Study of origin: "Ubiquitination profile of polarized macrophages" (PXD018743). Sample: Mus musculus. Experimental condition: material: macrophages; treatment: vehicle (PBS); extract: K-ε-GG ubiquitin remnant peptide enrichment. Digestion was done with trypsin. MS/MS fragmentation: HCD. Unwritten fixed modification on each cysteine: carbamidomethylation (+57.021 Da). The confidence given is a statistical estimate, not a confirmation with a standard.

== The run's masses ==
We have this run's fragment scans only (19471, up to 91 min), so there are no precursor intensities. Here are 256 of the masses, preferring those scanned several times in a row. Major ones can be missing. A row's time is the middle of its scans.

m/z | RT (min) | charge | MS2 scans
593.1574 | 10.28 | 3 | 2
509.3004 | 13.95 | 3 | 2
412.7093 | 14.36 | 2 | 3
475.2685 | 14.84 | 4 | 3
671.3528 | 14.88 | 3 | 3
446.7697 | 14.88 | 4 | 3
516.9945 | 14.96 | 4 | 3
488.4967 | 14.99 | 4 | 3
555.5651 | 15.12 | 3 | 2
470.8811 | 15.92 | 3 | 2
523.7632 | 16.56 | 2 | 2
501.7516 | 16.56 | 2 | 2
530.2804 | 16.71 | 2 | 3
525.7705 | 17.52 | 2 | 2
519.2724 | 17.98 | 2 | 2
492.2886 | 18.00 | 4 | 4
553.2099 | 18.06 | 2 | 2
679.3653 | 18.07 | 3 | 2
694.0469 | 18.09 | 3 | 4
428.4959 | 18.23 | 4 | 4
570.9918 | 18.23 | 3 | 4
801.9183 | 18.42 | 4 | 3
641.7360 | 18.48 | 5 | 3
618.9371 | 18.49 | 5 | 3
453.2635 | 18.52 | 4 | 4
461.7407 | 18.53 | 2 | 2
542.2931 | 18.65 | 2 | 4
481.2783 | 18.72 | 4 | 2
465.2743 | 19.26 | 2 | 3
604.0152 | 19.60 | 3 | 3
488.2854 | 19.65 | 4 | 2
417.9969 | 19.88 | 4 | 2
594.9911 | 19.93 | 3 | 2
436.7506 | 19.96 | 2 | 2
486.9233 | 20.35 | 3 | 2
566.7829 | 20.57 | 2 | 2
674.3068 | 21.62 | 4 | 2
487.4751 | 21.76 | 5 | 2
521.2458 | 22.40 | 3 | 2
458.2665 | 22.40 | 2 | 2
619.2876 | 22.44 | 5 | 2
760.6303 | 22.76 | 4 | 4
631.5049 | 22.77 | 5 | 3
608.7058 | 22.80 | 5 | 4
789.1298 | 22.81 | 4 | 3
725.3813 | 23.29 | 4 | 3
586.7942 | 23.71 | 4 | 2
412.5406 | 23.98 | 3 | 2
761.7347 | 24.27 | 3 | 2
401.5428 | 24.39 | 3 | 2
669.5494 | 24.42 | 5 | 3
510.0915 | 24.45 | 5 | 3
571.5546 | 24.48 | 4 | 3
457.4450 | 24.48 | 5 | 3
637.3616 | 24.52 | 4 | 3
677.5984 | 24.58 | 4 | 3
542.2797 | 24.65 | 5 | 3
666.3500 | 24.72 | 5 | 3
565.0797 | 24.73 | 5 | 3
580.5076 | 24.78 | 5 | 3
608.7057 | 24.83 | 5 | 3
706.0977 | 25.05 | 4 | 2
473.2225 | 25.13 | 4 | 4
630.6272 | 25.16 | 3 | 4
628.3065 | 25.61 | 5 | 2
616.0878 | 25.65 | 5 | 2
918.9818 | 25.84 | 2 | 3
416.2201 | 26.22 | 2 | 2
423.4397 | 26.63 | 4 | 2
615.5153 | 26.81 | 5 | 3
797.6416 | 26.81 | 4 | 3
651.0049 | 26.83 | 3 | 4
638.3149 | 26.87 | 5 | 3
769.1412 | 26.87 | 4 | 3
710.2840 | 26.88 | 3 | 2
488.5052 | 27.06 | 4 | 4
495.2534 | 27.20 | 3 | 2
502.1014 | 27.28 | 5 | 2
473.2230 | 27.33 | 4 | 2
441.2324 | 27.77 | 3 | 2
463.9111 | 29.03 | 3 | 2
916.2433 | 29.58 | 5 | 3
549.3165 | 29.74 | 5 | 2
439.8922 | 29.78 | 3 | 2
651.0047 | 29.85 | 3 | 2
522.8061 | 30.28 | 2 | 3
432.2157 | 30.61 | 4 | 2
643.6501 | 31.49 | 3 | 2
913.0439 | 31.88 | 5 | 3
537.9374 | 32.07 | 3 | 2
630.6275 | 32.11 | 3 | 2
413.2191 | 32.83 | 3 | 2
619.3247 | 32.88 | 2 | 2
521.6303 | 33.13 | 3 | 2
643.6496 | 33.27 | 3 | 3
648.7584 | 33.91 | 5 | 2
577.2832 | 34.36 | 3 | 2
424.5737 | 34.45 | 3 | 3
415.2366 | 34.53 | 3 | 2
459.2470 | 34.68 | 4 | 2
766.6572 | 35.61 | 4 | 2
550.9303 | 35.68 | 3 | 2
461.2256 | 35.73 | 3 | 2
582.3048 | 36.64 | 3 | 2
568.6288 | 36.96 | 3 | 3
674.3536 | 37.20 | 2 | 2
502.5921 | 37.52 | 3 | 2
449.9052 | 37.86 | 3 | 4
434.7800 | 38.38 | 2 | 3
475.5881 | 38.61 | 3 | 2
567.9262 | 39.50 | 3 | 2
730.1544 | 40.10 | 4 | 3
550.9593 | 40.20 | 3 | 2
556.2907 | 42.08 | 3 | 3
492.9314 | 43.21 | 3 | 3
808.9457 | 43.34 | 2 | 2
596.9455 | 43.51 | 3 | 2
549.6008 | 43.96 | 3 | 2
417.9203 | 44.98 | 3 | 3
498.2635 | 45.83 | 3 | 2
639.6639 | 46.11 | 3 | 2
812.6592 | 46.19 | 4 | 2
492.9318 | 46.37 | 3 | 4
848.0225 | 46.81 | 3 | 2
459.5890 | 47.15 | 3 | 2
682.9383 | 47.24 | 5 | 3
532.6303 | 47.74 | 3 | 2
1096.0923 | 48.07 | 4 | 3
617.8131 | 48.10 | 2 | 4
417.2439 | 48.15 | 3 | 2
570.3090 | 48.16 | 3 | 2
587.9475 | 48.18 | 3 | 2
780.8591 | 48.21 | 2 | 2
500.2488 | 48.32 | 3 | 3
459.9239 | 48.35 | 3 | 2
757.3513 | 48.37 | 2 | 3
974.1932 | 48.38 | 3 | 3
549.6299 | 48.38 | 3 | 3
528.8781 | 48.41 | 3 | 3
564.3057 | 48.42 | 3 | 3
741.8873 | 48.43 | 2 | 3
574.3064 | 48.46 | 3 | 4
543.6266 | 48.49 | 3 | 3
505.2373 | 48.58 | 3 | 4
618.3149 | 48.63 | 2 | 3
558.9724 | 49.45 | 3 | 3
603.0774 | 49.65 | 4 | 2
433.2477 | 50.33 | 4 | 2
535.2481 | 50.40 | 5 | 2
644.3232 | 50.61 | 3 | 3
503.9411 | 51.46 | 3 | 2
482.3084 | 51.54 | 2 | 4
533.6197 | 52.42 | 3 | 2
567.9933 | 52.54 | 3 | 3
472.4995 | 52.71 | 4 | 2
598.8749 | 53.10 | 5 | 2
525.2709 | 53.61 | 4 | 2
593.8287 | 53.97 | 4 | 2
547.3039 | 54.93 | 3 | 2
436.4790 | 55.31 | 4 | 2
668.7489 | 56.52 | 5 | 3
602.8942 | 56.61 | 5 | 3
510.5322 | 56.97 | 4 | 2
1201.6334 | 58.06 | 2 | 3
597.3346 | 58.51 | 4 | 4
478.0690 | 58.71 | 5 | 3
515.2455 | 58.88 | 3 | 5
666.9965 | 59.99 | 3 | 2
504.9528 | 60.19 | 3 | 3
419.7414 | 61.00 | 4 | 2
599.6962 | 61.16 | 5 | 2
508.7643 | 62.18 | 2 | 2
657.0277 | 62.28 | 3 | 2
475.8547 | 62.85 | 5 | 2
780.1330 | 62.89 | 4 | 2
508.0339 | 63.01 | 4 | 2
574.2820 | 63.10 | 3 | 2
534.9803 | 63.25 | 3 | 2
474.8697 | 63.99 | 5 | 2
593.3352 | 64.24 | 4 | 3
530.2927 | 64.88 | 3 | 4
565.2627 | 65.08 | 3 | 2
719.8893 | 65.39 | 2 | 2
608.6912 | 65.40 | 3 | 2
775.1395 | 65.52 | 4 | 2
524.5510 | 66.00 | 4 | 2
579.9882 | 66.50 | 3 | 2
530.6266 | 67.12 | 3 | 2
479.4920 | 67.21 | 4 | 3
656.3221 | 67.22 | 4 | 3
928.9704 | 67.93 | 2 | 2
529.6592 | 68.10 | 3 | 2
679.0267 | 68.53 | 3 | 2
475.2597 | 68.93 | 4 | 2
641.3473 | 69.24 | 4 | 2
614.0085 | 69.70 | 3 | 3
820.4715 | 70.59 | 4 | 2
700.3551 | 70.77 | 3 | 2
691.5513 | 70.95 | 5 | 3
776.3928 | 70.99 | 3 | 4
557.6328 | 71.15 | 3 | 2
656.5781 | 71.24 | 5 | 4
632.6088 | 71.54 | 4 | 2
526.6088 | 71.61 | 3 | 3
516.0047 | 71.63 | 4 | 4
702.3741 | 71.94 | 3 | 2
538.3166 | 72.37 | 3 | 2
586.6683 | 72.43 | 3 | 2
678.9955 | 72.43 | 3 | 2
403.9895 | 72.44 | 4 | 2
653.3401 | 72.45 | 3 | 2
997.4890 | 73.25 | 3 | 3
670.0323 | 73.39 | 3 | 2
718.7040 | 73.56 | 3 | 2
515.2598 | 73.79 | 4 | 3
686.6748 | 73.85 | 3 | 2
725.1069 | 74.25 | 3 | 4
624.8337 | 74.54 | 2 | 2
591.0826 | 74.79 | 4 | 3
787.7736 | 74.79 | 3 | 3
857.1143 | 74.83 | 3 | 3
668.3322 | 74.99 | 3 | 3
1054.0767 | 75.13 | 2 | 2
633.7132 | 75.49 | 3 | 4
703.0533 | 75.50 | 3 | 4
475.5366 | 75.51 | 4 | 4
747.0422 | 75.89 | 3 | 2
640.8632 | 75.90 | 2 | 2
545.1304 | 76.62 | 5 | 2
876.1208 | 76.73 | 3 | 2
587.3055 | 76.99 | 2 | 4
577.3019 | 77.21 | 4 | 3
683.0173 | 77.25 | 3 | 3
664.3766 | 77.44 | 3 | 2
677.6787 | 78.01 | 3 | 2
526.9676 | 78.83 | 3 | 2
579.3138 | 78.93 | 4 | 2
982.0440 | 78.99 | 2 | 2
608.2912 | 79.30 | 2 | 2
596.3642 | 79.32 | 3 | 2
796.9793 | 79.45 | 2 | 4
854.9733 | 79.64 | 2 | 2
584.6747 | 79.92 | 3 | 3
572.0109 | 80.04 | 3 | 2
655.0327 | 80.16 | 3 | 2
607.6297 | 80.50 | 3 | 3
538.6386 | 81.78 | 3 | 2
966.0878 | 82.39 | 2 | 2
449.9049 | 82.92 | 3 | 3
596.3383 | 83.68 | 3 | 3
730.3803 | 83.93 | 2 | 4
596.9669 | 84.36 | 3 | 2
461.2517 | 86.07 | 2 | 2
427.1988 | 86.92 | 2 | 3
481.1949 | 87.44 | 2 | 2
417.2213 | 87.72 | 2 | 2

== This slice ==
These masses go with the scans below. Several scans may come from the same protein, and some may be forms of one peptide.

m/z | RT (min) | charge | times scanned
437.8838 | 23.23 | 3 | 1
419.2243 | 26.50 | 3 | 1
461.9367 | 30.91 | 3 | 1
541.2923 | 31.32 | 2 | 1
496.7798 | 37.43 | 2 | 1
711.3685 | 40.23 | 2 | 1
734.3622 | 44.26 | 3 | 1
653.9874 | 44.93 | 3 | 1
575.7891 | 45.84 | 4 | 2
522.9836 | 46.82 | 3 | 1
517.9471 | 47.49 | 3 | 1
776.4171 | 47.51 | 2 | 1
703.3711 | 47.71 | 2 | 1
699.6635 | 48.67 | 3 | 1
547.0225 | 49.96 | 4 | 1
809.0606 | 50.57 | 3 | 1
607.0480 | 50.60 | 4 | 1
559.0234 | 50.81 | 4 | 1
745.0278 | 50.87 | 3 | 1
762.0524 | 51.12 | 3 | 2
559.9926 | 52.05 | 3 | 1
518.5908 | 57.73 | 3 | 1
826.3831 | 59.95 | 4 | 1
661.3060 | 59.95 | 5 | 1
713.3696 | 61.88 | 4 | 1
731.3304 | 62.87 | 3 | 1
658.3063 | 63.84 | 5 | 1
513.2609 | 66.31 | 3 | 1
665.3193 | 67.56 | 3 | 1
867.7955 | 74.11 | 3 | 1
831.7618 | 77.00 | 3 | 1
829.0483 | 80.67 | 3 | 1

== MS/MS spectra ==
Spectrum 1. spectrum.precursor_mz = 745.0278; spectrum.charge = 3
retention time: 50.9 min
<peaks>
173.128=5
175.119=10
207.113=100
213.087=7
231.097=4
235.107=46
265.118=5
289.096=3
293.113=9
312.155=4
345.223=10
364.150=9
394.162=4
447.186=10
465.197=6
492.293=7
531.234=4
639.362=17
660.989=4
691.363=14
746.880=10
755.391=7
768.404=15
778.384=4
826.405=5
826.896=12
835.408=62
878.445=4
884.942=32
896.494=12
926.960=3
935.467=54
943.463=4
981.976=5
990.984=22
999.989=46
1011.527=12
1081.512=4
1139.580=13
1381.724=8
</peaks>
Candidates, best first:
1. AYETVCQK[GG]QDKEFFGLR (prob. 0.99)
Peak assignments: 175.119 y1 | 207.113 a2 | 213.087 int(ET-H2O) | 231.097 int(ET) | 235.107 b2 | 265.118 int(YE-CO) | 289.096 int(CQ) | 293.113 int(YE) | 345.223 y3 | 364.150 b3 | 394.162 int(YET) | 447.186 b4-H2O | 465.197 b4 | 492.293 y4 | 531.234 int(CQK[GG]) | 639.362 y5 | 691.363 y10^2 | 746.880 y11-NH3^2 | 755.391 y11^2 | 768.404 y6 | 826.405 y12-H2O^2 | 826.896 y12-NH3^2 | 835.408 y12^2 | 884.942 y13^2 | 896.494 y7 | 926.960 y14-NH3^2 | 935.467 y14^2 | 990.984 y15-H2O^2 | 999.989 y15^2 | 1011.527 y8 | 1081.512 y16^2 | 1139.580 y9 | 1381.724 y10

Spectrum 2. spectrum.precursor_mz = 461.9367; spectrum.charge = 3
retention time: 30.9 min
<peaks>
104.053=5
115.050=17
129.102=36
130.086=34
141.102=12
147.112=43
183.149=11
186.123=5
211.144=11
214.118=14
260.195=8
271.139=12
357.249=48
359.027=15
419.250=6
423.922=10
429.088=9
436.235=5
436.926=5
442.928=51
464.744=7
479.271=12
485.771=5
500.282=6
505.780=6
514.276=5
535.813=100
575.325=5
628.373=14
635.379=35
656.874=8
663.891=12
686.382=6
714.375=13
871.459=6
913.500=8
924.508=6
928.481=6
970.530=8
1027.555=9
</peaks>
Candidates, best first:
1. AK[GG]LRDETVPLK (prob. 0.99)
Peak assignments: 129.102 y1-H2O | 130.086 y1-NH3 | 147.112 y1 | 183.149 int(PL-CO) | 211.144 int(PL) | 260.195 y2 | 357.249 y3 | 464.744 b7^2 | 479.271 y8^2 | 514.276 b8^2 | 535.813 y9^2 | 656.874 y10^2 | 928.481 b7 | 1027.555 b8

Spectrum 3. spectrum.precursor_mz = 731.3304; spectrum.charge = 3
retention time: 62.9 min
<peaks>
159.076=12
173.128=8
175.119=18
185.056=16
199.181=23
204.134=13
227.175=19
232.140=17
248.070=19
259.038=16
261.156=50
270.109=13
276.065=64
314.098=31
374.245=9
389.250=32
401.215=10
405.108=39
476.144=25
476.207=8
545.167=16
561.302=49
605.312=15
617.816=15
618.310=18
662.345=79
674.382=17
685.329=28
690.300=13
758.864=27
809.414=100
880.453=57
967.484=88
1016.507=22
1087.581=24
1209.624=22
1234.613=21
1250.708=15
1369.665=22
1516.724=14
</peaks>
Candidates, best first:
1. DCEASIFCK[GG]SAFTGDTLR (prob. 0.99)
Peak assignments: 159.076 int(AS) | 175.119 y1 | 248.070 a2 | 276.065 b2 | 389.250 y3 | 401.215 int(K[GG]SA) | 405.108 b3 | 476.144 b4 | 545.167 b5-H2O | 561.302 y5 | 605.312 y10^2 | 662.345 y6 | 685.329 y11^2 | 758.864 y12^2 | 809.414 y7 | 880.453 y8 | 967.484 y9 | 1209.624 y10 | 1516.724 y12

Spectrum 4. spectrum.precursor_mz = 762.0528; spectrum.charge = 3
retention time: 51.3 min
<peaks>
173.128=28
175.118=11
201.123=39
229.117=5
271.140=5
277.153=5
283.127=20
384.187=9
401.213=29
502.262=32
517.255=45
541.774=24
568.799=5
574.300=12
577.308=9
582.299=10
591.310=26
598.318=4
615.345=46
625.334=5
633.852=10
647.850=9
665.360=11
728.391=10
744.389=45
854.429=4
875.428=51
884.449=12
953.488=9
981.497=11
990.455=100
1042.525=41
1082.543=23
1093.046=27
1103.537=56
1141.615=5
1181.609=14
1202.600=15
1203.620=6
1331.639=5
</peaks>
Candidates, best first:
1. VTCRPPK[GG]EVIDMELTPER (prob. 0.99)
Peak assignments: 173.128 a2 | 175.118 y1 | 201.123 b2 | 229.117 int(EV) | 384.187 y3-NH3 | 401.213 y3 | 502.262 y4 | 517.255 b4 | 541.774 b8^2 | 582.299 b9-H2O^2 | 591.310 b9^2 | 598.318 y5-NH3 | 615.345 y5 | 647.850 b10^2 | 665.360 int(PPK[GG]EV) | 744.389 y6 | 875.428 y7 | 884.449 y14^2 | 953.488 b7 | 990.455 y8 | 1042.525 y16^2 | 1082.543 b8 | 1093.046 y17^2 | 1103.537 y9 | 1181.609 b9 | 1202.600 y10 | 1331.639 y11

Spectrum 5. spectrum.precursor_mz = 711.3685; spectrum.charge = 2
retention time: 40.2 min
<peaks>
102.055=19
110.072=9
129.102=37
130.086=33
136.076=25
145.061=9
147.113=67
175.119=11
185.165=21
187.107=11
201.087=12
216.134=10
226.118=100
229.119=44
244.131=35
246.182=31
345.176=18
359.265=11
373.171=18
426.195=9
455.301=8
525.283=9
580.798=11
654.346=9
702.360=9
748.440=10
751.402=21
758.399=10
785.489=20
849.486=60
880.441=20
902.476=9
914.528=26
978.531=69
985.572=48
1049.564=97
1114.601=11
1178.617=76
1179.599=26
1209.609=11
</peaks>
Candidates, best first:
1. GSVEAETM[Oxidation]K[GG]LVK (prob. 0.99)
Peak assignments: 102.055 imm E | 129.102 y1-H2O | 130.086 y1-NH3 | 145.061 b2 | 147.113 y1 | 187.107 int(SV) | 201.087 int(EA) | 216.134 a3 | 226.118 b3-H2O | 229.119 int(VE) | 244.131 b3 | 246.182 y2 | 345.176 a4 | 359.265 y3 | 373.171 b4 | 426.195 b5-H2O | 455.301 int(K[GG]LV) | 525.283 y8^2 | 580.798 y9-H2O^2 | 702.360 parent-H2O^2 | 748.440 y5 | 785.489 y6-CH4SO | 849.486 y6 | 914.528 y7-CH4SO | 978.531 y7 | 985.572 y8-CH4SO | 1049.564 y8 | 1178.617 y9

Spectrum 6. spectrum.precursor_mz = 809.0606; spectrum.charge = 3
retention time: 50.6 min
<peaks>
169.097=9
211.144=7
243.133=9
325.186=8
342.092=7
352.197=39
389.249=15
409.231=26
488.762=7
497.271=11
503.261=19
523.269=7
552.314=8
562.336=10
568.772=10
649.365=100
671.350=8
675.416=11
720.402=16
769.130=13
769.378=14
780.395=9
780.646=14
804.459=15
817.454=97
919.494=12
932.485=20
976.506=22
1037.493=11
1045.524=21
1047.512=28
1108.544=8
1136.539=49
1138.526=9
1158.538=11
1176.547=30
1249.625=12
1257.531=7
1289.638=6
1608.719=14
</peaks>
Candidates, best first:
1. TLHPLLEDGCIEDDPAPYK[GG]K (prob. 0.99)
Peak assignments: 169.097 int(PA) | 211.144 int(PL) | 243.133 int(LE) | 325.186 y4^2 | 352.197 b3 | 389.249 y2 | 409.231 y6^2 | 488.762 b9^2 | 503.261 int(PYK[GG]) | 552.314 y3 | 562.336 b5 | 568.772 b10^2 | 649.365 y4 | 671.350 int(PAPYK[GG]) | 675.416 b6 | 720.402 y5 | 804.459 b7 | 817.454 y6 | 919.494 b8 | 932.485 y7 | 976.506 b9 | 1037.493 y17^2 | 1047.512 y8 | 1108.544 a10 | 1136.539 b10 | 1158.538 y9-H2O | 1176.547 y9 | 1249.625 b11 | 1289.638 y10 | 1608.719 b14

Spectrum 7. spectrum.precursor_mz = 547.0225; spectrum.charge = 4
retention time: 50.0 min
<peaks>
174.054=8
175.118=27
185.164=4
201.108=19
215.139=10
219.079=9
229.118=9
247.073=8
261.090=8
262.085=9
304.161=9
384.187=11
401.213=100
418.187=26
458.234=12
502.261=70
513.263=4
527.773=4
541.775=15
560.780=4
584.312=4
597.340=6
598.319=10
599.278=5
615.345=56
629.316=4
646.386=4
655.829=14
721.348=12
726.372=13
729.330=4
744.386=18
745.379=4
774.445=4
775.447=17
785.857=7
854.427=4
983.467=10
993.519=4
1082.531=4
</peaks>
Compared with scan 4, this peptide measures about 99.08 Da lighter. Shared peaks include scan 4's y1, y3, y4, y5 and y6. Moved by the same mass, divided by the ion's charge: that scan's b4 to 418.187 (b3 here), b7 to 854.427 (b6 here), b8 to 983.467 (b7 here), b9 to 1082.531 (b8 here), b9^2 to 541.775 (b8^2 here).
Candidates, best first:
1. TCRPPK[GG]EVIDMELTPER (prob. 0.99)
Peak assignments: 175.118 y1 | 201.108 y3^2 | 215.139 int(LT) | 219.079 int(DM-CO) | 229.118 int(EV) | 247.073 int(DM) | 261.090 int(ME) | 262.085 b2 | 304.161 y2 | 384.187 y3-NH3 | 401.213 y3 | 418.187 b3 | 502.261 y4 | 541.775 b8^2 | 597.340 y5-H2O | 598.319 b9^2 | 615.345 y5 | 655.829 b10^2 | 721.348 b11^2 | 726.372 y6-H2O | 744.386 y6 | 854.427 b6 | 983.467 b7 | 1082.531 b8

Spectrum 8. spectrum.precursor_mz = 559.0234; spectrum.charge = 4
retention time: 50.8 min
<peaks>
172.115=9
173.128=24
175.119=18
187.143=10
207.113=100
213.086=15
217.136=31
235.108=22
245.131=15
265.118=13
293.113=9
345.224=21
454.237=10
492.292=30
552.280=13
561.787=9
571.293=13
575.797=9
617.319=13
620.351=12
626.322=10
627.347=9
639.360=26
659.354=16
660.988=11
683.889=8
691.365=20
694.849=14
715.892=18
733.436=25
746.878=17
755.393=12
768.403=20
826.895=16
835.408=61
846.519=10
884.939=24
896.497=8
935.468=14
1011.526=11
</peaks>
The same neutral mass as scan 1, in a different charge state and at about the same time. Shared peaks include that scan's y6, y7, y8, y10^2, y11^2, y12^2, y13^2 and y14^2.
Candidates, best first:
1. AYETVCQK[GG]QDKEFFGLR (prob. 0.98)
Peak assignments: 175.119 y1 | 207.113 a2 | 235.108 b2 | 265.118 int(YE-CO) | 293.113 int(YE) | 345.224 y3 | 492.292 y4 | 552.280 int(KEFF) | 561.787 y9-NH3^2 | 639.360 y5 | 691.365 y10^2 | 746.878 y11-NH3^2 | 755.393 y11^2 | 768.403 y6 | 826.895 y12-NH3^2 | 835.408 y12^2 | 884.939 y13^2 | 896.497 y7 | 935.468 y14^2 | 1011.526 y8

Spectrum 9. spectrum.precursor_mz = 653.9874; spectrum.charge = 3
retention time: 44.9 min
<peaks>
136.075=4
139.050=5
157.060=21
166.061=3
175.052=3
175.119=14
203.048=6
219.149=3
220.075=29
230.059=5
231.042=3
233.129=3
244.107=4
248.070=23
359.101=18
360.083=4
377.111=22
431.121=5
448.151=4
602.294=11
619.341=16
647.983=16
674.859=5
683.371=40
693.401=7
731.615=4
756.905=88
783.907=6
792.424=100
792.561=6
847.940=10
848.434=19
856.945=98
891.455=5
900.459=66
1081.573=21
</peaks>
Candidates, best first:
1. CSEAFQRPYQYLK[GG]R (prob. 0.99)
Peak assignments: 136.075 imm Y | 175.119 y1 | 220.075 a2 | 230.059 b2-H2O | 248.070 b2 | 359.101 b3-H2O | 377.111 b3 | 448.151 b4 | 619.341 y8^2 | 647.983 parent-H2O^3 | 674.859 y9-NH3^2 | 683.371 y9^2 | 693.401 y4 | 756.905 y10^2 | 783.907 y11-NH3^2 | 792.424 y11^2 | 847.940 y12-H2O^2 | 848.434 y12-NH3^2 | 856.945 y12^2 | 891.455 y13-H2O^2 | 900.459 y13^2 | 1081.573 y7

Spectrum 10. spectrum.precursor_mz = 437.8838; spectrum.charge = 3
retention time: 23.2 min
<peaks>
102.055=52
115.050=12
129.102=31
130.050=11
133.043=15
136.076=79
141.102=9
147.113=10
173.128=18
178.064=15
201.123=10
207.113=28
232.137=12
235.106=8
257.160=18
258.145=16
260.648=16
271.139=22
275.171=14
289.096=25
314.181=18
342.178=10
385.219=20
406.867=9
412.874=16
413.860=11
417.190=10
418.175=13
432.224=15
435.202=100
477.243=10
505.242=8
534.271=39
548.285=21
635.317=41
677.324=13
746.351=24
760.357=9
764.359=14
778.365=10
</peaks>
Candidates, best first:
1. AK[GG]AYETVCQK (prob. 0.99)
Peak assignments: 102.055 imm E | 129.102 y1-H2O | 133.043 imm C(cam) | 136.076 imm Y | 147.113 y1 | 173.128 int(TV-CO) | 201.123 int(TV) | 207.113 int(AY-CO) | 235.106 int(AY) | 257.160 y2-H2O | 258.145 y2-NH3 | 275.171 y2 | 289.096 int(CQ) | 314.181 b2 | 385.219 b3 | 417.190 y3-H2O | 418.175 y3-NH3 | 435.202 y3 | 477.243 int(K[GG]AY) | 534.271 y4 | 548.285 b4 | 635.317 y5 | 677.324 b5 | 746.351 y6-H2O | 760.357 b6-H2O | 764.359 y6 | 778.365 b6

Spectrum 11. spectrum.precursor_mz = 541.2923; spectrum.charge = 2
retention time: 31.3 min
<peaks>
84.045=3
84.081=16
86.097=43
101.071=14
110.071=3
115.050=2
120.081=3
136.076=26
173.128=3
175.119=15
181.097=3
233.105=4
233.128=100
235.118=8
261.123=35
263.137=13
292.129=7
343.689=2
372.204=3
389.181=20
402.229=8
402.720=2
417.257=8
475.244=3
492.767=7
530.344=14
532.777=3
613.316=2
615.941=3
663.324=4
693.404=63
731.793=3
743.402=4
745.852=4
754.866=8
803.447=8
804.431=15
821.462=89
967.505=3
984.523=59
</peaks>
Candidates, best first:
1. PYQYLK[GG]R (prob. 0.99)
Peak assignments: 84.045 imm Q-NH3 | 86.097 imm L/I | 101.071 imm Q | 136.076 imm Y | 175.119 y1 | 233.128 a2 | 261.123 b2 | 292.129 int(YQ) | 389.181 b3 | 402.720 y5-NH3^2 | 417.257 y2 | 492.767 y6^2 | 530.344 y3 | 532.777 parent-NH3^2 | 693.404 y4 | 804.431 y5-NH3 | 821.462 y5 | 967.505 y6-NH3 | 984.523 y6

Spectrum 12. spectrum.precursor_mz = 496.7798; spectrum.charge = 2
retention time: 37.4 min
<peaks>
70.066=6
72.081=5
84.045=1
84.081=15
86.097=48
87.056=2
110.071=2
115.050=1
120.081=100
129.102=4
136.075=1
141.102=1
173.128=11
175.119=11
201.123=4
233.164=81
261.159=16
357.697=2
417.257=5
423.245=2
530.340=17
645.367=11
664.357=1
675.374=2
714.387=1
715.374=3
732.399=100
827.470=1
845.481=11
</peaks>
Candidates, best first:
1. FLSDLK[GG]R (prob. 0.99)
Peak assignments: 86.097 imm L/I | 120.081 imm F | 173.128 int(LS-CO) | 175.119 y1 | 201.123 int(LS) | 233.164 a2 | 261.159 b2 | 357.697 y5-H2O^2 | 417.257 y2 | 423.245 y6^2 | 530.340 y3 | 645.367 y4 | 714.387 y5-H2O | 715.374 y5-NH3 | 732.399 y5 | 827.470 y6-H2O | 845.481 y6

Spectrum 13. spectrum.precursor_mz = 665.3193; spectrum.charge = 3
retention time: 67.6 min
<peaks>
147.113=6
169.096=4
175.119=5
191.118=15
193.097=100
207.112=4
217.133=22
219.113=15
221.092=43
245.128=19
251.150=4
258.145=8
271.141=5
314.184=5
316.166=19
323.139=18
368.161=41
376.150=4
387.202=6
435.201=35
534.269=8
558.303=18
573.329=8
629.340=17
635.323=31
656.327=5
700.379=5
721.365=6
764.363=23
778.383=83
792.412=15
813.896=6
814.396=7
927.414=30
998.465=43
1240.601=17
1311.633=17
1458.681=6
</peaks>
Relative to scan 10, the neutral mass is about 682.31 Da heavier. Recurring here: that scan's y1, y3, y4, y5 and y6.
Candidates, best first:
1. GYFAPFAK[GG]AYETVCQK (prob. 0.99)
Peak assignments: 147.113 y1 | 169.096 int(AP) | 191.118 int(FA-CO) | 193.097 a2 | 217.133 int(PF-CO) | 219.113 int(FA) | 221.092 b2 | 245.128 int(PF) | 258.145 y2-NH3 | 314.184 int(AK[GG]) | 316.166 int(FAP) | 368.161 b3 | 387.202 int(APFA) | 435.201 y3 | 534.269 y4 | 558.303 int(PFAK[GG]) | 629.340 int(PFAK[GG]A) | 635.323 y5 | 656.327 y10^2 | 764.363 y6 | 778.383 y12^2 | 813.896 y13^2 | 814.396 y13^2+i | 927.414 y7 | 998.465 y8 | 1240.601 y9 | 1311.633 y10 | 1458.681 y11

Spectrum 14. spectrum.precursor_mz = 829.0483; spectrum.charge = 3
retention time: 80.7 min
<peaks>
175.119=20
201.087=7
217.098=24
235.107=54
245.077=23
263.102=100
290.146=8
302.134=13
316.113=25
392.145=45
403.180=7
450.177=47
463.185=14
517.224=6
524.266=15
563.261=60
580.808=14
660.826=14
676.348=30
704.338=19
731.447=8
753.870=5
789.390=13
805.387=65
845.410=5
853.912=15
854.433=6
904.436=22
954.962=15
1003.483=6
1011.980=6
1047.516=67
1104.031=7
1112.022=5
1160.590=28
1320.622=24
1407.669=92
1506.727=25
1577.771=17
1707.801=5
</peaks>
Candidates, best first:
1. FDEANTTEAVSCIK[GG]EILCDR (prob. 0.99)
Peak assignments: 175.119 y1 | 201.087 int(EA) | 235.107 a2 | 245.077 int(DE) | 263.102 b2 | 290.146 y2 | 302.134 int(TEA) | 316.113 int(DEA) | 392.145 b3 | 403.180 int(TTEA) | 450.177 y3 | 463.185 b4 | 524.266 y7^2 | 563.261 y4 | 580.808 y8^2 | 660.826 y9^2 | 676.348 y5 | 704.338 y10^2 | 753.870 y11^2 | 789.390 y12^2 | 805.387 y6 | 853.912 y13^2 | 904.436 y14^2 | 954.962 y15^2 | 1011.980 y16^2 | 1047.516 y7 | 1112.022 y18^2 | 1407.669 y10 | 1506.727 y11 | 1577.771 y12

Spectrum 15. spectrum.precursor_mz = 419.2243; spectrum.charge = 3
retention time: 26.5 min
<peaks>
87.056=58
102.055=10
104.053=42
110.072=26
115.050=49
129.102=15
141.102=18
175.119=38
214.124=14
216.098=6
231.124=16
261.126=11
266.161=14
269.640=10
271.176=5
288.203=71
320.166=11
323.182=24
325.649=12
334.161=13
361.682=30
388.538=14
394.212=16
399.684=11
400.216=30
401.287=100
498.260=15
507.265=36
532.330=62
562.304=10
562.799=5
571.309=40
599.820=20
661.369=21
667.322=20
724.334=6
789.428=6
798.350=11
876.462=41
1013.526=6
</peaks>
Candidates, best first:
1. K[GG]HSQEMILR (prob. 0.99)
Peak assignments: 102.055 imm E | 104.053 imm M | 110.072 imm H | 175.119 y1 | 216.098 int(SQ) | 271.176 y2-NH3 | 288.203 y2 | 401.287 y3 | 498.260 y8-H2O^2 | 507.265 y8^2 | 532.330 y4 | 661.369 y5 | 724.334 b5 | 789.428 y6 | 876.462 y7 | 1013.526 y8

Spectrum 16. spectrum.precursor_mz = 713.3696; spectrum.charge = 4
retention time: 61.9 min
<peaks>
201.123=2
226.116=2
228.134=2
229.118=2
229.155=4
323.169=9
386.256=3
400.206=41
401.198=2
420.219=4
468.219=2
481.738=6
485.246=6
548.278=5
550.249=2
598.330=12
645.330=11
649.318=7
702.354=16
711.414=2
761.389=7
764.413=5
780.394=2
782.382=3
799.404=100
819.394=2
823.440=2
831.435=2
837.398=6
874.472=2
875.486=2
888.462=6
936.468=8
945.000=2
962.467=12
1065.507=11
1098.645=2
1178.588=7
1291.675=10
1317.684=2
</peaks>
Candidates, best first:
1. YKEEVSTVELIK[GG]QNIYPGPQASSR (prob. 0.99)
Peak assignments: 201.123 int(TV) | 226.116 int(PQ) | 228.134 int(NI) | 229.118 int(EV) | 323.169 y6^2 | 400.206 y8^2 | 420.219 y4 | 481.738 y9^2 | 485.246 int(K[GG]QN) | 548.278 y5 | 550.249 b4 | 598.330 int(IK[GG]QN) | 645.330 y6 | 649.318 b5 | 702.354 y7 | 780.394 y13^2 | 782.382 y8-NH3 | 799.404 y8 | 819.394 b7-H2O | 831.435 b13^2 | 837.398 b7 | 888.462 b14^2 | 936.468 b8 | 945.000 b15^2 | 962.467 y9 | 1065.507 b9 | 1178.588 b10 | 1291.675 b11

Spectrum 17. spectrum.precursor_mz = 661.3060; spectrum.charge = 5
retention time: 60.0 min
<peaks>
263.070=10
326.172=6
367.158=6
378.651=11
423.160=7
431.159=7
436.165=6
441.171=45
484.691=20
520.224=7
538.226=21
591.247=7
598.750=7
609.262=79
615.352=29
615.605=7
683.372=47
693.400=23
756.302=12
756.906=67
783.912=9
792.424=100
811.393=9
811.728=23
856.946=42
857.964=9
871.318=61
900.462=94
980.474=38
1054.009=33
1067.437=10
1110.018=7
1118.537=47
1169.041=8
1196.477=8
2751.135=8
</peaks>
Against scan 9, the neutral mass is about 1342.55 Da heavier. The peaks in common include that scan's y4, y9^2, y10^2, y11^2, y12^2 and y13^2.
Candidates, best first:
1. SHTDPAM[Oxidation]DPVEFCSEAFQRPYQYLK[GG]R (prob. 0.99)
Peak assignments: 263.070 int(M[Oxidation]D) | 326.172 int(PVE) | 378.651 b7^2 | 423.160 b4-H2O | 431.159 int(DPAM[Oxidation]) | 436.165 b8^2 | 441.171 b4 | 484.691 b9^2 | 538.226 b5 | 591.247 b6-H2O | 598.750 b11^2 | 609.262 b6 | 683.372 y9^2 | 693.400 y4 | 756.302 b7 | 756.906 y10^2 | 783.912 y11-NH3^2 | 792.424 y11^2 | 811.393 y18^3 | 811.728 y18^3+i | 856.946 y12^2 | 871.318 b8 | 900.462 y13^2 | 980.474 y14^2 | 1054.009 y15^2 | 1067.437 b10 | 1110.018 y16-NH3^2 | 1118.537 y16^2 | 1196.477 b11

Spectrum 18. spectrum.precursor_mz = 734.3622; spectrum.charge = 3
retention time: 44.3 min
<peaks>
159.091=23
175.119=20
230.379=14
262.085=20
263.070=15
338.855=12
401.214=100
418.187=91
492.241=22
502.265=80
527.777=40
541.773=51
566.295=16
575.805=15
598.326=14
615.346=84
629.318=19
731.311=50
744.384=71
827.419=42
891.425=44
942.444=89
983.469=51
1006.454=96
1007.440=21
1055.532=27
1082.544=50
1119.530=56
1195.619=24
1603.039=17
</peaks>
Relative to scan 7, this peptide measures about 16.00 Da heavier. The peaks in common include scan 7's b8, b8^2, b9^2, y1, y3, y4, y5 and y6.
Candidates, best first:
1. TCRPPK[GG]EVIDM[Oxidation]ELTPER (prob. 0.99)
Peak assignments: 175.119 y1 | 262.085 b2 | 263.070 int(DM[Oxidation]) | 401.214 y3 | 418.187 b3 | 492.241 b7^2 | 502.265 y4 | 541.773 b8^2 | 566.295 int(PPK[GG]E) | 598.326 b9^2 | 615.346 y5 | 744.384 y6 | 891.425 y7 | 983.469 b7 | 1006.454 y8 | 1055.532 y9-CH4SO | 1082.544 b8 | 1119.530 y9 | 1195.619 b9

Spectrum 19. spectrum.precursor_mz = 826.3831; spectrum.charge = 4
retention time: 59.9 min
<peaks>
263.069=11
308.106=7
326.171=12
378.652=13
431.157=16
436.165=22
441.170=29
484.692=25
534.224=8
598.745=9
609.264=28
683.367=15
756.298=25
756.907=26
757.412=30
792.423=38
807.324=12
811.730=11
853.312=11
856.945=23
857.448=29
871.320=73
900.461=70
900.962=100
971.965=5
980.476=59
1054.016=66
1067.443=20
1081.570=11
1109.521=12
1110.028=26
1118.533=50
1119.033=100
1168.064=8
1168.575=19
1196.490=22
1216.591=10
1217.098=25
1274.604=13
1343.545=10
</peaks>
The same neutral mass as scan 17, in a different charge state and at about the same time. The peaks in common include that scan's y9^2, y10^2, y11^2, y12^2, y13^2, y14^2, y15^2 and y16^2.
Candidates, best first:
1. SHTDPAM[Oxidation]DPVEFCSEAFQRPYQYLK[GG]R (prob. 0.99)
Peak assignments: 263.069 int(M[Oxidation]D) | 308.106 int(FC) | 326.171 int(PVE) | 378.652 b7^2 | 431.157 int(DPAM[Oxidation]) | 436.165 b8^2 | 441.170 b4 | 484.692 b9^2 | 534.224 b10^2 | 598.745 b11^2 | 609.264 b6 | 683.367 y9^2 | 756.298 b7 | 756.907 y10^2 | 757.412 y10^2+i | 792.423 y11^2 | 807.324 b8-CH4SO | 853.312 b8-H2O | 856.945 y12^2 | 857.448 y12^2+i | 871.320 b8 | 900.461 y13^2 | 900.962 y13^2+i | 971.965 y14-NH3^2 | 980.476 y14^2 | 1054.016 y15^2 | 1067.443 b10 | 1081.570 y7 | 1109.521 y16-H2O^2 | 1110.028 y16-NH3^2 | 1118.533 y16^2 | 1119.033 y16^2+i | 1168.064 y17^2 | 1168.575 y17^2+i | 1196.490 b11 | 1216.591 y18^2 | 1217.098 y18^2+i | 1343.545 b12

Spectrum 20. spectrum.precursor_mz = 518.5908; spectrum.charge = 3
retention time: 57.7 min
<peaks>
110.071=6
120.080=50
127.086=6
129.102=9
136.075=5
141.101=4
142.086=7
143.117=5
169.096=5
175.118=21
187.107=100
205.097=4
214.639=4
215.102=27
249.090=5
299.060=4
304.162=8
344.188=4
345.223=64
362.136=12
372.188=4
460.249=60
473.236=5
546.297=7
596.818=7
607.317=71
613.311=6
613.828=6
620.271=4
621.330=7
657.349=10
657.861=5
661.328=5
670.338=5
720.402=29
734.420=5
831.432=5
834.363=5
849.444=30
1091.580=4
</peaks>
Candidates, best first:
1. DVM[Oxidation]TK[GG]ELFDGLR (prob. 0.99)
Peak assignments: 120.080 imm F | 175.118 y1 | 187.107 a2 | 215.102 b2 | 249.090 int(M[Oxidation]T) | 304.162 y5^2 | 344.188 int(TK[GG]) | 345.223 y3 | 362.136 b3 | 372.188 int(K[GG]E) | 460.249 y4 | 473.236 int(TK[GG]E) | 546.297 y8^2 | 596.818 y9^2 | 607.317 y5 | 620.271 int(M[Oxidation]TK[GG]E) | 661.328 y10-H2O^2 | 670.338 y10^2 | 720.402 y6 | 831.432 y7-H2O | 834.363 b6 | 849.444 y7 | 1091.580 y8

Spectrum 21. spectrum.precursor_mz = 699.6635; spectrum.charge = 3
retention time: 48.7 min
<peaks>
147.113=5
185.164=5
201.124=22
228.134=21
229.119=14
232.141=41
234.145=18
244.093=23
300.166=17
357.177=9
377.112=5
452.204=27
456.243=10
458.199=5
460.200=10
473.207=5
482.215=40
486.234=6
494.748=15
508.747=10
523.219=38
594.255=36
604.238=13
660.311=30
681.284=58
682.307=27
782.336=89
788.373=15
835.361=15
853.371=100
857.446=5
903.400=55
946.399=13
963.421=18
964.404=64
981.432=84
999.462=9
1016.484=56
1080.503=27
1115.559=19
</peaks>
Candidates, best first:
1. GK[GG]CTVQDLVQATSACESK picked at isotope +1 (prob. 0.99)
Peak assignments: 147.113 y1 | 201.124 int(TV) | 228.134 int(VQ) | 229.119 int(DL) | 234.145 y2 | 244.093 int(QD) | 300.166 b2 | 357.177 int(QDL) | 377.112 int(CES) | 452.204 b7^2 | 456.243 int(VQDL) | 460.200 b3 | 482.215 y9-H2O^2 | 508.747 b8^2 | 523.219 y4 | 594.255 y5 | 660.311 b5 | 681.284 y6 | 782.336 y7 | 788.373 b6 | 835.361 y8-H2O | 853.371 y8 | 903.400 b7 | 963.421 y9-H2O | 964.404 y9-NH3 | 981.432 y9 | 999.462 b8-NH3 | 1016.484 b8 | 1080.503 y10 | 1115.559 b9

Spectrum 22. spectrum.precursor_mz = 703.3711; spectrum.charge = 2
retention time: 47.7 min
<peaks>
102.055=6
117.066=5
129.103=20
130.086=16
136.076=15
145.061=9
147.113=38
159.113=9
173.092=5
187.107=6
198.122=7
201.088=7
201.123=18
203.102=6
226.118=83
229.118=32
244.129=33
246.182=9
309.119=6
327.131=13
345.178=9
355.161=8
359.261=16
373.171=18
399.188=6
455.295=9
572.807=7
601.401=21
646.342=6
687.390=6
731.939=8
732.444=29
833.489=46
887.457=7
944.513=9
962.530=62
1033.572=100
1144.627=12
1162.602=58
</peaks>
Relative to scan 5, the neutral mass is about 15.99 Da lighter. The peaks in common include scan 5's b2, b3, b4, y1, y2 and y3. Shifted by that mass: scan 5's y5 to 732.444, y6 to 833.489, y7 to 962.530, y8 to 1033.572, y9 to 1162.602.
Candidates, best first:
1. GSVEAETMK[GG]LVK (prob. 0.99)
Peak assignments: 102.055 imm E | 117.066 a2 | 129.103 y1-H2O | 130.086 y1-NH3 | 145.061 b2 | 147.113 y1 | 159.113 int(SV-CO) | 173.092 int(EA-CO) | 187.107 int(SV) | 201.088 int(EA) | 201.123 int(VE-CO) | 226.118 b3-H2O | 229.118 int(VE) | 244.129 b3 | 246.182 y2 | 345.178 a4 | 355.161 b4-H2O | 359.261 y3 | 373.171 b4 | 455.295 int(K[GG]LV) | 572.807 y9-H2O^2 | 601.401 y4 | 732.444 y5 | 833.489 y6 | 944.513 y7-H2O | 962.530 y7 | 1033.572 y8 | 1162.602 y9

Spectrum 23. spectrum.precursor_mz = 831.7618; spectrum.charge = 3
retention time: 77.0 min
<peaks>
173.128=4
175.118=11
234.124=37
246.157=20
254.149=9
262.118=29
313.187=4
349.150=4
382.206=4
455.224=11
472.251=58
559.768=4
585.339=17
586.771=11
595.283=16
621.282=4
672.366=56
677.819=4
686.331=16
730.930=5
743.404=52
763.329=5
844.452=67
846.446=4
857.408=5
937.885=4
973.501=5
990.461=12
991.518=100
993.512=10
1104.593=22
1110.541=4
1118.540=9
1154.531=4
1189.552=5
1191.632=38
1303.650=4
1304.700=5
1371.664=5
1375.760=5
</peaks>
Candidates, best first:
1. NFSGK[GG]DNIQALSIFTASLPEAR (prob. 0.99)
Peak assignments: 175.118 y1 | 234.124 a2 | 246.157 y2 | 262.118 b2 | 313.187 int(IQA) | 349.150 b3 | 455.224 y4-NH3 | 472.251 y4 | 559.768 b9^2 | 585.339 y5 | 586.771 b10-NH3^2 | 595.283 b10^2 | 672.366 y6 | 686.331 b12-H2O^2 | 743.404 y7 | 763.329 b6 | 844.452 y8 | 973.501 y9-H2O | 990.461 b8 | 991.518 y9 | 1104.593 y10 | 1189.552 b10 | 1191.632 y11 | 1371.664 b12-H2O | 1375.760 y13

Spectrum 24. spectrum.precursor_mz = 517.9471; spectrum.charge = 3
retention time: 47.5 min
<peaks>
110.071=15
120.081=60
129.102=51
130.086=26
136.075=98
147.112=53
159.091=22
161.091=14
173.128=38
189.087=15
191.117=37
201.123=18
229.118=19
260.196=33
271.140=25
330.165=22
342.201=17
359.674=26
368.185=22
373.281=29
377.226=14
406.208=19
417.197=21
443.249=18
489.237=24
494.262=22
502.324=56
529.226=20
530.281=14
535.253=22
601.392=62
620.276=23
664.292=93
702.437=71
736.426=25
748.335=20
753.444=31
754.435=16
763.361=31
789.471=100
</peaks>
Candidates, best first:
1. YK[GG]EEVSTVELIK (prob. 0.99)
Peak assignments: 129.102 y1-H2O | 130.086 y1-NH3 | 136.075 imm Y | 147.112 y1 | 161.091 int(ST-CO) | 173.128 int(TV-CO) | 189.087 int(ST) | 201.123 int(TV) | 229.118 int(EV) | 260.196 y2 | 330.165 int(TVE) | 342.201 int(VEL) | 373.281 y3 | 406.208 b2 | 417.197 int(EVST) | 443.249 int(TVEL) | 502.324 y4 | 535.253 b3 | 601.392 y5 | 664.292 b4 | 702.437 y6 | 763.361 b5 | 789.471 y7

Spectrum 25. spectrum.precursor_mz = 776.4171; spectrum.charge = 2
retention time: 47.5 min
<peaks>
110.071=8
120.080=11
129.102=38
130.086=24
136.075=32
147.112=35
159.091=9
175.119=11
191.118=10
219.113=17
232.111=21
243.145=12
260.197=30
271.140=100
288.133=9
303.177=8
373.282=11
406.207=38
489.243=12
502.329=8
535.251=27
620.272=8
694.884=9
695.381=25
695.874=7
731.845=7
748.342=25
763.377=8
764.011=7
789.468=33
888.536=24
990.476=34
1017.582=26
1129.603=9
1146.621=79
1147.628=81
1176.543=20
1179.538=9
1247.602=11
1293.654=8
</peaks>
The same neutral mass as scan 24, in a different charge state and at about the same time. Shared peaks include scan 24's b2, b3, b5, y1, y2, y3, y4 and y7.
Candidates, best first:
1. YK[GG]EEVSTVELIK (prob. 0.99)
Peak assignments: 129.102 y1-H2O | 130.086 y1-NH3 | 136.075 imm Y | 147.112 y1 | 260.197 y2 | 373.282 y3 | 406.207 b2 | 502.329 y4 | 535.251 b3 | 694.884 y11^2 | 763.377 b5 | 789.468 y7 | 888.536 y8 | 1017.582 y9 | 1129.603 y10-NH3 | 1146.621 y10 | 1147.628 y10+i | 1179.538 b9

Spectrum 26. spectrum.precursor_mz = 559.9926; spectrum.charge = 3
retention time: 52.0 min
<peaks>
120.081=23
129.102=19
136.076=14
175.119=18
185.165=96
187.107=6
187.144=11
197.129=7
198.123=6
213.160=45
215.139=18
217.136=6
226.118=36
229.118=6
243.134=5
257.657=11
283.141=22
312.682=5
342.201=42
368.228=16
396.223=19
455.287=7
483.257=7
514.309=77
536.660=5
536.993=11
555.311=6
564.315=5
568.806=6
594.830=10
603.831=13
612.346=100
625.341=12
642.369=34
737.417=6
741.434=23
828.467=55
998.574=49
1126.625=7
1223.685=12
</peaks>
Candidates, best first:
1. LVEIPQGLSVQPK[GG]R (prob. 0.99)
Peak assignments: 175.119 y1 | 185.165 a2 | 187.107 int(SV) | 198.123 int(PQ-CO) | 213.160 b2 | 215.139 int(EI-CO) | 226.118 int(PQ) | 229.118 int(VE) | 243.134 int(EI) | 257.657 y3^2 | 283.141 int(PQG) | 342.201 b3 | 396.223 int(IPQG) | 455.287 b4 | 483.257 int(PQGLS) | 514.309 y3 | 555.311 y9-NH3^2 | 603.831 y10-NH3^2 | 612.346 y10^2 | 625.341 y4-NH3 | 642.369 y4 | 737.417 b7 | 741.434 y5 | 828.467 y6 | 998.574 y8 | 1126.625 y9 | 1223.685 y10

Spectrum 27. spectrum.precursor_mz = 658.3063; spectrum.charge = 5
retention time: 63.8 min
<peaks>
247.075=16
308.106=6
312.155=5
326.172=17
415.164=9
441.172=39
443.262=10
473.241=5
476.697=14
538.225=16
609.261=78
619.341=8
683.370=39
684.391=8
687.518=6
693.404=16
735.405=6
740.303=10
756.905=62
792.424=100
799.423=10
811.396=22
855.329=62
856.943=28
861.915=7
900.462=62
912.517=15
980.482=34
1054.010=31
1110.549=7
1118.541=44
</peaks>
Candidates, best first:
1. SHTDPAMDPVEFCSEAFQRPYQYLK[GG]R picked at isotope +1 (prob. 0.99)
Peak assignments: 247.075 int(MD) | 308.106 int(FC) | 312.155 int(DPV) | 326.172 int(PVE) | 415.164 int(DPAM) | 441.172 b4 | 473.241 int(PVEF) | 476.697 b9^2 | 538.225 b5 | 609.261 b6 | 619.341 y8^2 | 683.370 y9^2 | 693.404 y4 | 740.303 b7 | 756.905 y10^2 | 792.424 y11^2 | 811.396 y18^3 | 855.329 b8 | 856.943 y12^2 | 900.462 y13^2 | 980.482 y14^2 | 1054.010 y15^2 | 1118.541 y16^2

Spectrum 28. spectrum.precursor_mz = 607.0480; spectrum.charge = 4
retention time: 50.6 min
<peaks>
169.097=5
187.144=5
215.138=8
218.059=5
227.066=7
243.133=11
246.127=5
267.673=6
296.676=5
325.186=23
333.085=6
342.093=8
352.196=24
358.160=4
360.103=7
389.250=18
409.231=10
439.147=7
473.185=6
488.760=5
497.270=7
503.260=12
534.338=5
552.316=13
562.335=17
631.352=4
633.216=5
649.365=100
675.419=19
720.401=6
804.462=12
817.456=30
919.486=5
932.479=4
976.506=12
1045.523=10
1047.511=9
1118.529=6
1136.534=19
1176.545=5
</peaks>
Same neutral mass as scan 6, in a different charge state and at about the same time. Shared peaks include that scan's y4, y4^2, y5, y6, y6^2, y7, y8 and y9.
Candidates, best first:
1. TLHPLLEDGCIEDDPAPYK[GG]K (prob. 0.99)
Peak assignments: 169.097 int(PA) | 187.144 a2 | 215.138 b2 | 218.059 int(GC) | 243.133 int(LE) | 325.186 y4^2 | 333.085 int(DGC) | 342.093 int(EDD-H2O) | 352.196 b3 | 358.160 int(LED) | 360.103 int(EDD) | 389.250 y2 | 409.231 y6^2 | 473.185 int(IEDD) | 488.760 b9^2 | 503.260 int(PYK[GG]) | 534.338 a5 | 552.316 y3 | 562.335 b5 | 631.352 y4-H2O | 649.365 y4 | 675.419 b6 | 720.401 y5 | 804.462 b7 | 817.456 y6 | 919.486 b8 | 932.479 y7 | 976.506 b9 | 1047.511 y8 | 1118.529 b10-H2O | 1136.534 b10 | 1176.545 y9

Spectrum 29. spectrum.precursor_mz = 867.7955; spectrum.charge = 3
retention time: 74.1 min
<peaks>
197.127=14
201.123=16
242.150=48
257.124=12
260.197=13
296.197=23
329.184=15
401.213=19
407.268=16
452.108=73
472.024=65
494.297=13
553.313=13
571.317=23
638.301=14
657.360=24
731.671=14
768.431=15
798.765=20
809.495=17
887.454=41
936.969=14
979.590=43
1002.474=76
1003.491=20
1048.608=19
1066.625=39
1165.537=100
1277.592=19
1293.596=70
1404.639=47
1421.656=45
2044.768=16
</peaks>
Candidates, best first:
1. GLASK[GG]PVVLSLQQYDTEYSFLK picked at isotope +1 (prob. 0.99)
Peak assignments: 197.127 int(PV) | 201.123 int(LS) | 242.150 b3 | 257.124 int(QQ) | 260.197 y2 | 296.197 int(PVV) | 329.184 b4 | 401.213 int(ASK[GG]) | 407.268 y3 | 494.297 y4 | 553.313 b5-H2O | 571.317 b5 | 638.301 y10-H2O^2 | 657.360 y5 | 887.454 y7 | 979.590 b9 | 1002.474 y8 | 1048.608 b10-H2O | 1066.625 b10 | 1165.537 y9 | 1293.596 y10 | 1404.639 y11-NH3 | 1421.656 y11

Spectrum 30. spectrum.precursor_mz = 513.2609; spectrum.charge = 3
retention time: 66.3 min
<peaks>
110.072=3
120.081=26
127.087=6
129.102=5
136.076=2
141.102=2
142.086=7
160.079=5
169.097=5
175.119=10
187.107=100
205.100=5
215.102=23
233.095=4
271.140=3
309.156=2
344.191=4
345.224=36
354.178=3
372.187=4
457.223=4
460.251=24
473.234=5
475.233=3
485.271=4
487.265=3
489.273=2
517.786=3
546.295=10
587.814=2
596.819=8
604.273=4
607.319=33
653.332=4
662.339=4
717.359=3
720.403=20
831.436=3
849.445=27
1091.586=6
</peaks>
Against scan 20, this peptide measures about 15.99 Da lighter. Recurring here: scan 20's y3, y4, y5, y6, y7, y8, y8^2 and y9^2. Moved by the same mass, divided by the ion's charge: that scan's y10^2 to 662.339.
Candidates, best first:
1. DVMTK[GG]ELFDGLR (prob. 0.99)
Peak assignments: 120.081 imm F | 175.119 y1 | 187.107 a2 | 205.100 int(MT-CO) | 215.102 b2 | 233.095 int(MT) | 344.191 int(TK[GG]) | 345.224 y3 | 354.178 int(K[GG]E-H2O) | 372.187 int(K[GG]E) | 457.223 b7-H2O^2 | 460.251 y4 | 473.234 int(TK[GG]E) | 475.233 int(MTK[GG]) | 485.271 int(K[GG]EL) | 546.295 y8^2 | 587.814 y9-H2O^2 | 596.819 y9^2 | 604.273 int(MTK[GG]E) | 607.319 y5 | 653.332 y10-H2O^2 | 662.339 y10^2 | 720.403 y6 | 831.436 y7-H2O | 849.445 y7 | 1091.586 y8

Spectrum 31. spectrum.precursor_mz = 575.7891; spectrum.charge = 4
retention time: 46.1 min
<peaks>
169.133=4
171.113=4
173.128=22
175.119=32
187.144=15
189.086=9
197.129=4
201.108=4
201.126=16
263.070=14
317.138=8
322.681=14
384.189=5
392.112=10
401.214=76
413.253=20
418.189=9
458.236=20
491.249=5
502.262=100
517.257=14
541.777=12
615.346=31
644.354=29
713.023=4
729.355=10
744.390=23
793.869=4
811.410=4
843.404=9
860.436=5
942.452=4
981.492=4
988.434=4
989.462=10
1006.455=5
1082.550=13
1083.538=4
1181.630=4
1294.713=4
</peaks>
Relative to scan 4, this peptide measures about 15.99 Da heavier. Recurring here: that scan's b8, b8^2, b9, y1, y3, y4, y5 and y6. Moved by the same mass: that scan's y8 to 1006.455.
Candidates, best first:
1. VTCRPPK[GG]EVIDM[Oxidation]ELTPER (prob. 0.99)
Peak assignments: 173.128 a2 | 175.119 y1 | 201.108 y3^2 | 201.126 b2 | 263.070 int(DM[Oxidation]) | 317.138 int(CR) | 384.189 y3-NH3 | 392.112 int(DM[Oxidation]E) | 401.214 y3 | 418.189 int(TCR) | 502.262 y4 | 517.257 b4 | 541.777 b8^2 | 615.346 y5 | 744.390 y6 | 843.404 b13^2 | 942.452 y8-CH4SO | 988.434 y8-H2O | 1006.455 y8 | 1082.550 b8 | 1181.630 b9 | 1294.713 b10

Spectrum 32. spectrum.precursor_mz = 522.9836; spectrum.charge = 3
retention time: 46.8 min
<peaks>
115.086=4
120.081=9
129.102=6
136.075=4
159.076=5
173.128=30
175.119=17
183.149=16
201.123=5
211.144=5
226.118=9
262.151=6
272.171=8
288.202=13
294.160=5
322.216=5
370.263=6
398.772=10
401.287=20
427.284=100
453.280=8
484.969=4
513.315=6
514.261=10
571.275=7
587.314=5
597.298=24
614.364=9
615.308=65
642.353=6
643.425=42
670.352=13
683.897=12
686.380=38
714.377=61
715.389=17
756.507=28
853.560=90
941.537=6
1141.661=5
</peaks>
Candidates, best first:
1. LRDETVPLK[GG]IIR (prob. 0.99)
Peak assignments: 173.128 int(TV-CO) | 175.119 y1 | 183.149 int(PL-CO) | 201.123 int(TV) | 211.144 int(PL) | 288.202 y2 | 322.216 y4^2 | 401.287 y3 | 427.284 y6^2 | 453.280 int(PLK[GG]) | 514.261 b4 | 587.314 a5 | 597.298 b5-H2O | 615.308 b5 | 643.425 y4 | 686.380 a6 | 714.377 b6 | 756.507 y5 | 853.560 y6

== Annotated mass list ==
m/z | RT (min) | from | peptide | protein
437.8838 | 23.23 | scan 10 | AK[GG]AYETVCQK | Rnf213
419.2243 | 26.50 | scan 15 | K[GG]HSQEMILR | Rnf213
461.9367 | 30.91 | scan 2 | AK[GG]LRDETVPLK | Rnf213
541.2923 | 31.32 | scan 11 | PYQYLK[GG]R | Rnf213
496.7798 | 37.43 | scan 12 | FLSDLK[GG]R | Rnf213
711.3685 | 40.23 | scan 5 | GSVEAETM[Oxidation]K[GG]LVK | Rnf213
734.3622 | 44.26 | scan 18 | TCRPPK[GG]EVIDM[Oxidation]ELTPER | Rnf213
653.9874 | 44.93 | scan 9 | CSEAFQRPYQYLK[GG]R | Rnf213
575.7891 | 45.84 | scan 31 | VTCRPPK[GG]EVIDM[Oxidation]ELTPER | Rnf213
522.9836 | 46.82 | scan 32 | LRDETVPLK[GG]IIR | Rnf213
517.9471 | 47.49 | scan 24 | YK[GG]EEVSTVELIK | Rnf213
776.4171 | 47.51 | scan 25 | YK[GG]EEVSTVELIK | Rnf213
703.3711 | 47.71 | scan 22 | GSVEAETMK[GG]LVK | Rnf213
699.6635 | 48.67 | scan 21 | GK[GG]CTVQDLVQATSACESK picked at isotope +1 | Rnf213
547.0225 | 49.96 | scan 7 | TCRPPK[GG]EVIDMELTPER | Rnf213
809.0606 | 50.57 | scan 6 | TLHPLLEDGCIEDDPAPYK[GG]K | Rnf213
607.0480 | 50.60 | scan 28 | TLHPLLEDGCIEDDPAPYK[GG]K | Rnf213
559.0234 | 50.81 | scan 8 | AYETVCQK[GG]QDKEFFGLR | Rnf213
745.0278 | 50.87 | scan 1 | AYETVCQK[GG]QDKEFFGLR | Rnf213
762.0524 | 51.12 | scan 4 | VTCRPPK[GG]EVIDMELTPER | Rnf213
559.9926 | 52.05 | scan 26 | LVEIPQGLSVQPK[GG]R | Rnf213
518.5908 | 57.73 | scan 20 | DVM[Oxidation]TK[GG]ELFDGLR | Rnf213
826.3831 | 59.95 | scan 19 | SHTDPAM[Oxidation]DPVEFCSEAFQRPYQYLK[GG]R | Rnf213
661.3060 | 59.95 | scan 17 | SHTDPAM[Oxidation]DPVEFCSEAFQRPYQYLK[GG]R | Rnf213
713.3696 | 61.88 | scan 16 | YKEEVSTVELIK[GG]QNIYPGPQASSR | Rnf213
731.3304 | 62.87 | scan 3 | DCEASIFCK[GG]SAFTGDTLR | Rnf213
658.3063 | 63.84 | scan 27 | SHTDPAMDPVEFCSEAFQRPYQYLK[GG]R picked at isotope +1 | Rnf213
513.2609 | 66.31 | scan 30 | DVMTK[GG]ELFDGLR | Rnf213
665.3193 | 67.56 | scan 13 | GYFAPFAK[GG]AYETVCQK | Rnf213
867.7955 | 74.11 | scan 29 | GLASK[GG]PVVLSLQQYDTEYSFLK picked at isotope +1 | Rnf213
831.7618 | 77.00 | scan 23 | NFSGK[GG]DNIQALSIFTASLPEAR | Rnf213
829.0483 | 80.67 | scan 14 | FDEANTTEAVSCIK[GG]EILCDR | Rnf213

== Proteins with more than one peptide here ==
- Scans 1, 2, 3, 4, 5, 6, 7, 8, 9, 10, 11, 12, 13, 14, 15, 16, 17, 18, 19, 20, 21, 22, 23, 24, 25, 26, 27, 28, 29, 30, 31 and 32: 23 peptides of E3 ubiquitin-protein ligase RNF213 (Rnf213, E9Q555). These scans cover residues 1696-1713, 1973-1986, 2058-2071, 2091-2134, 2189-2206, 2305-2316, 2393-2411, 2447-2466, 2490-2498, 2820-2839, 2891-2915, 2947-2992 and 3298-3319 of its 5148 residues.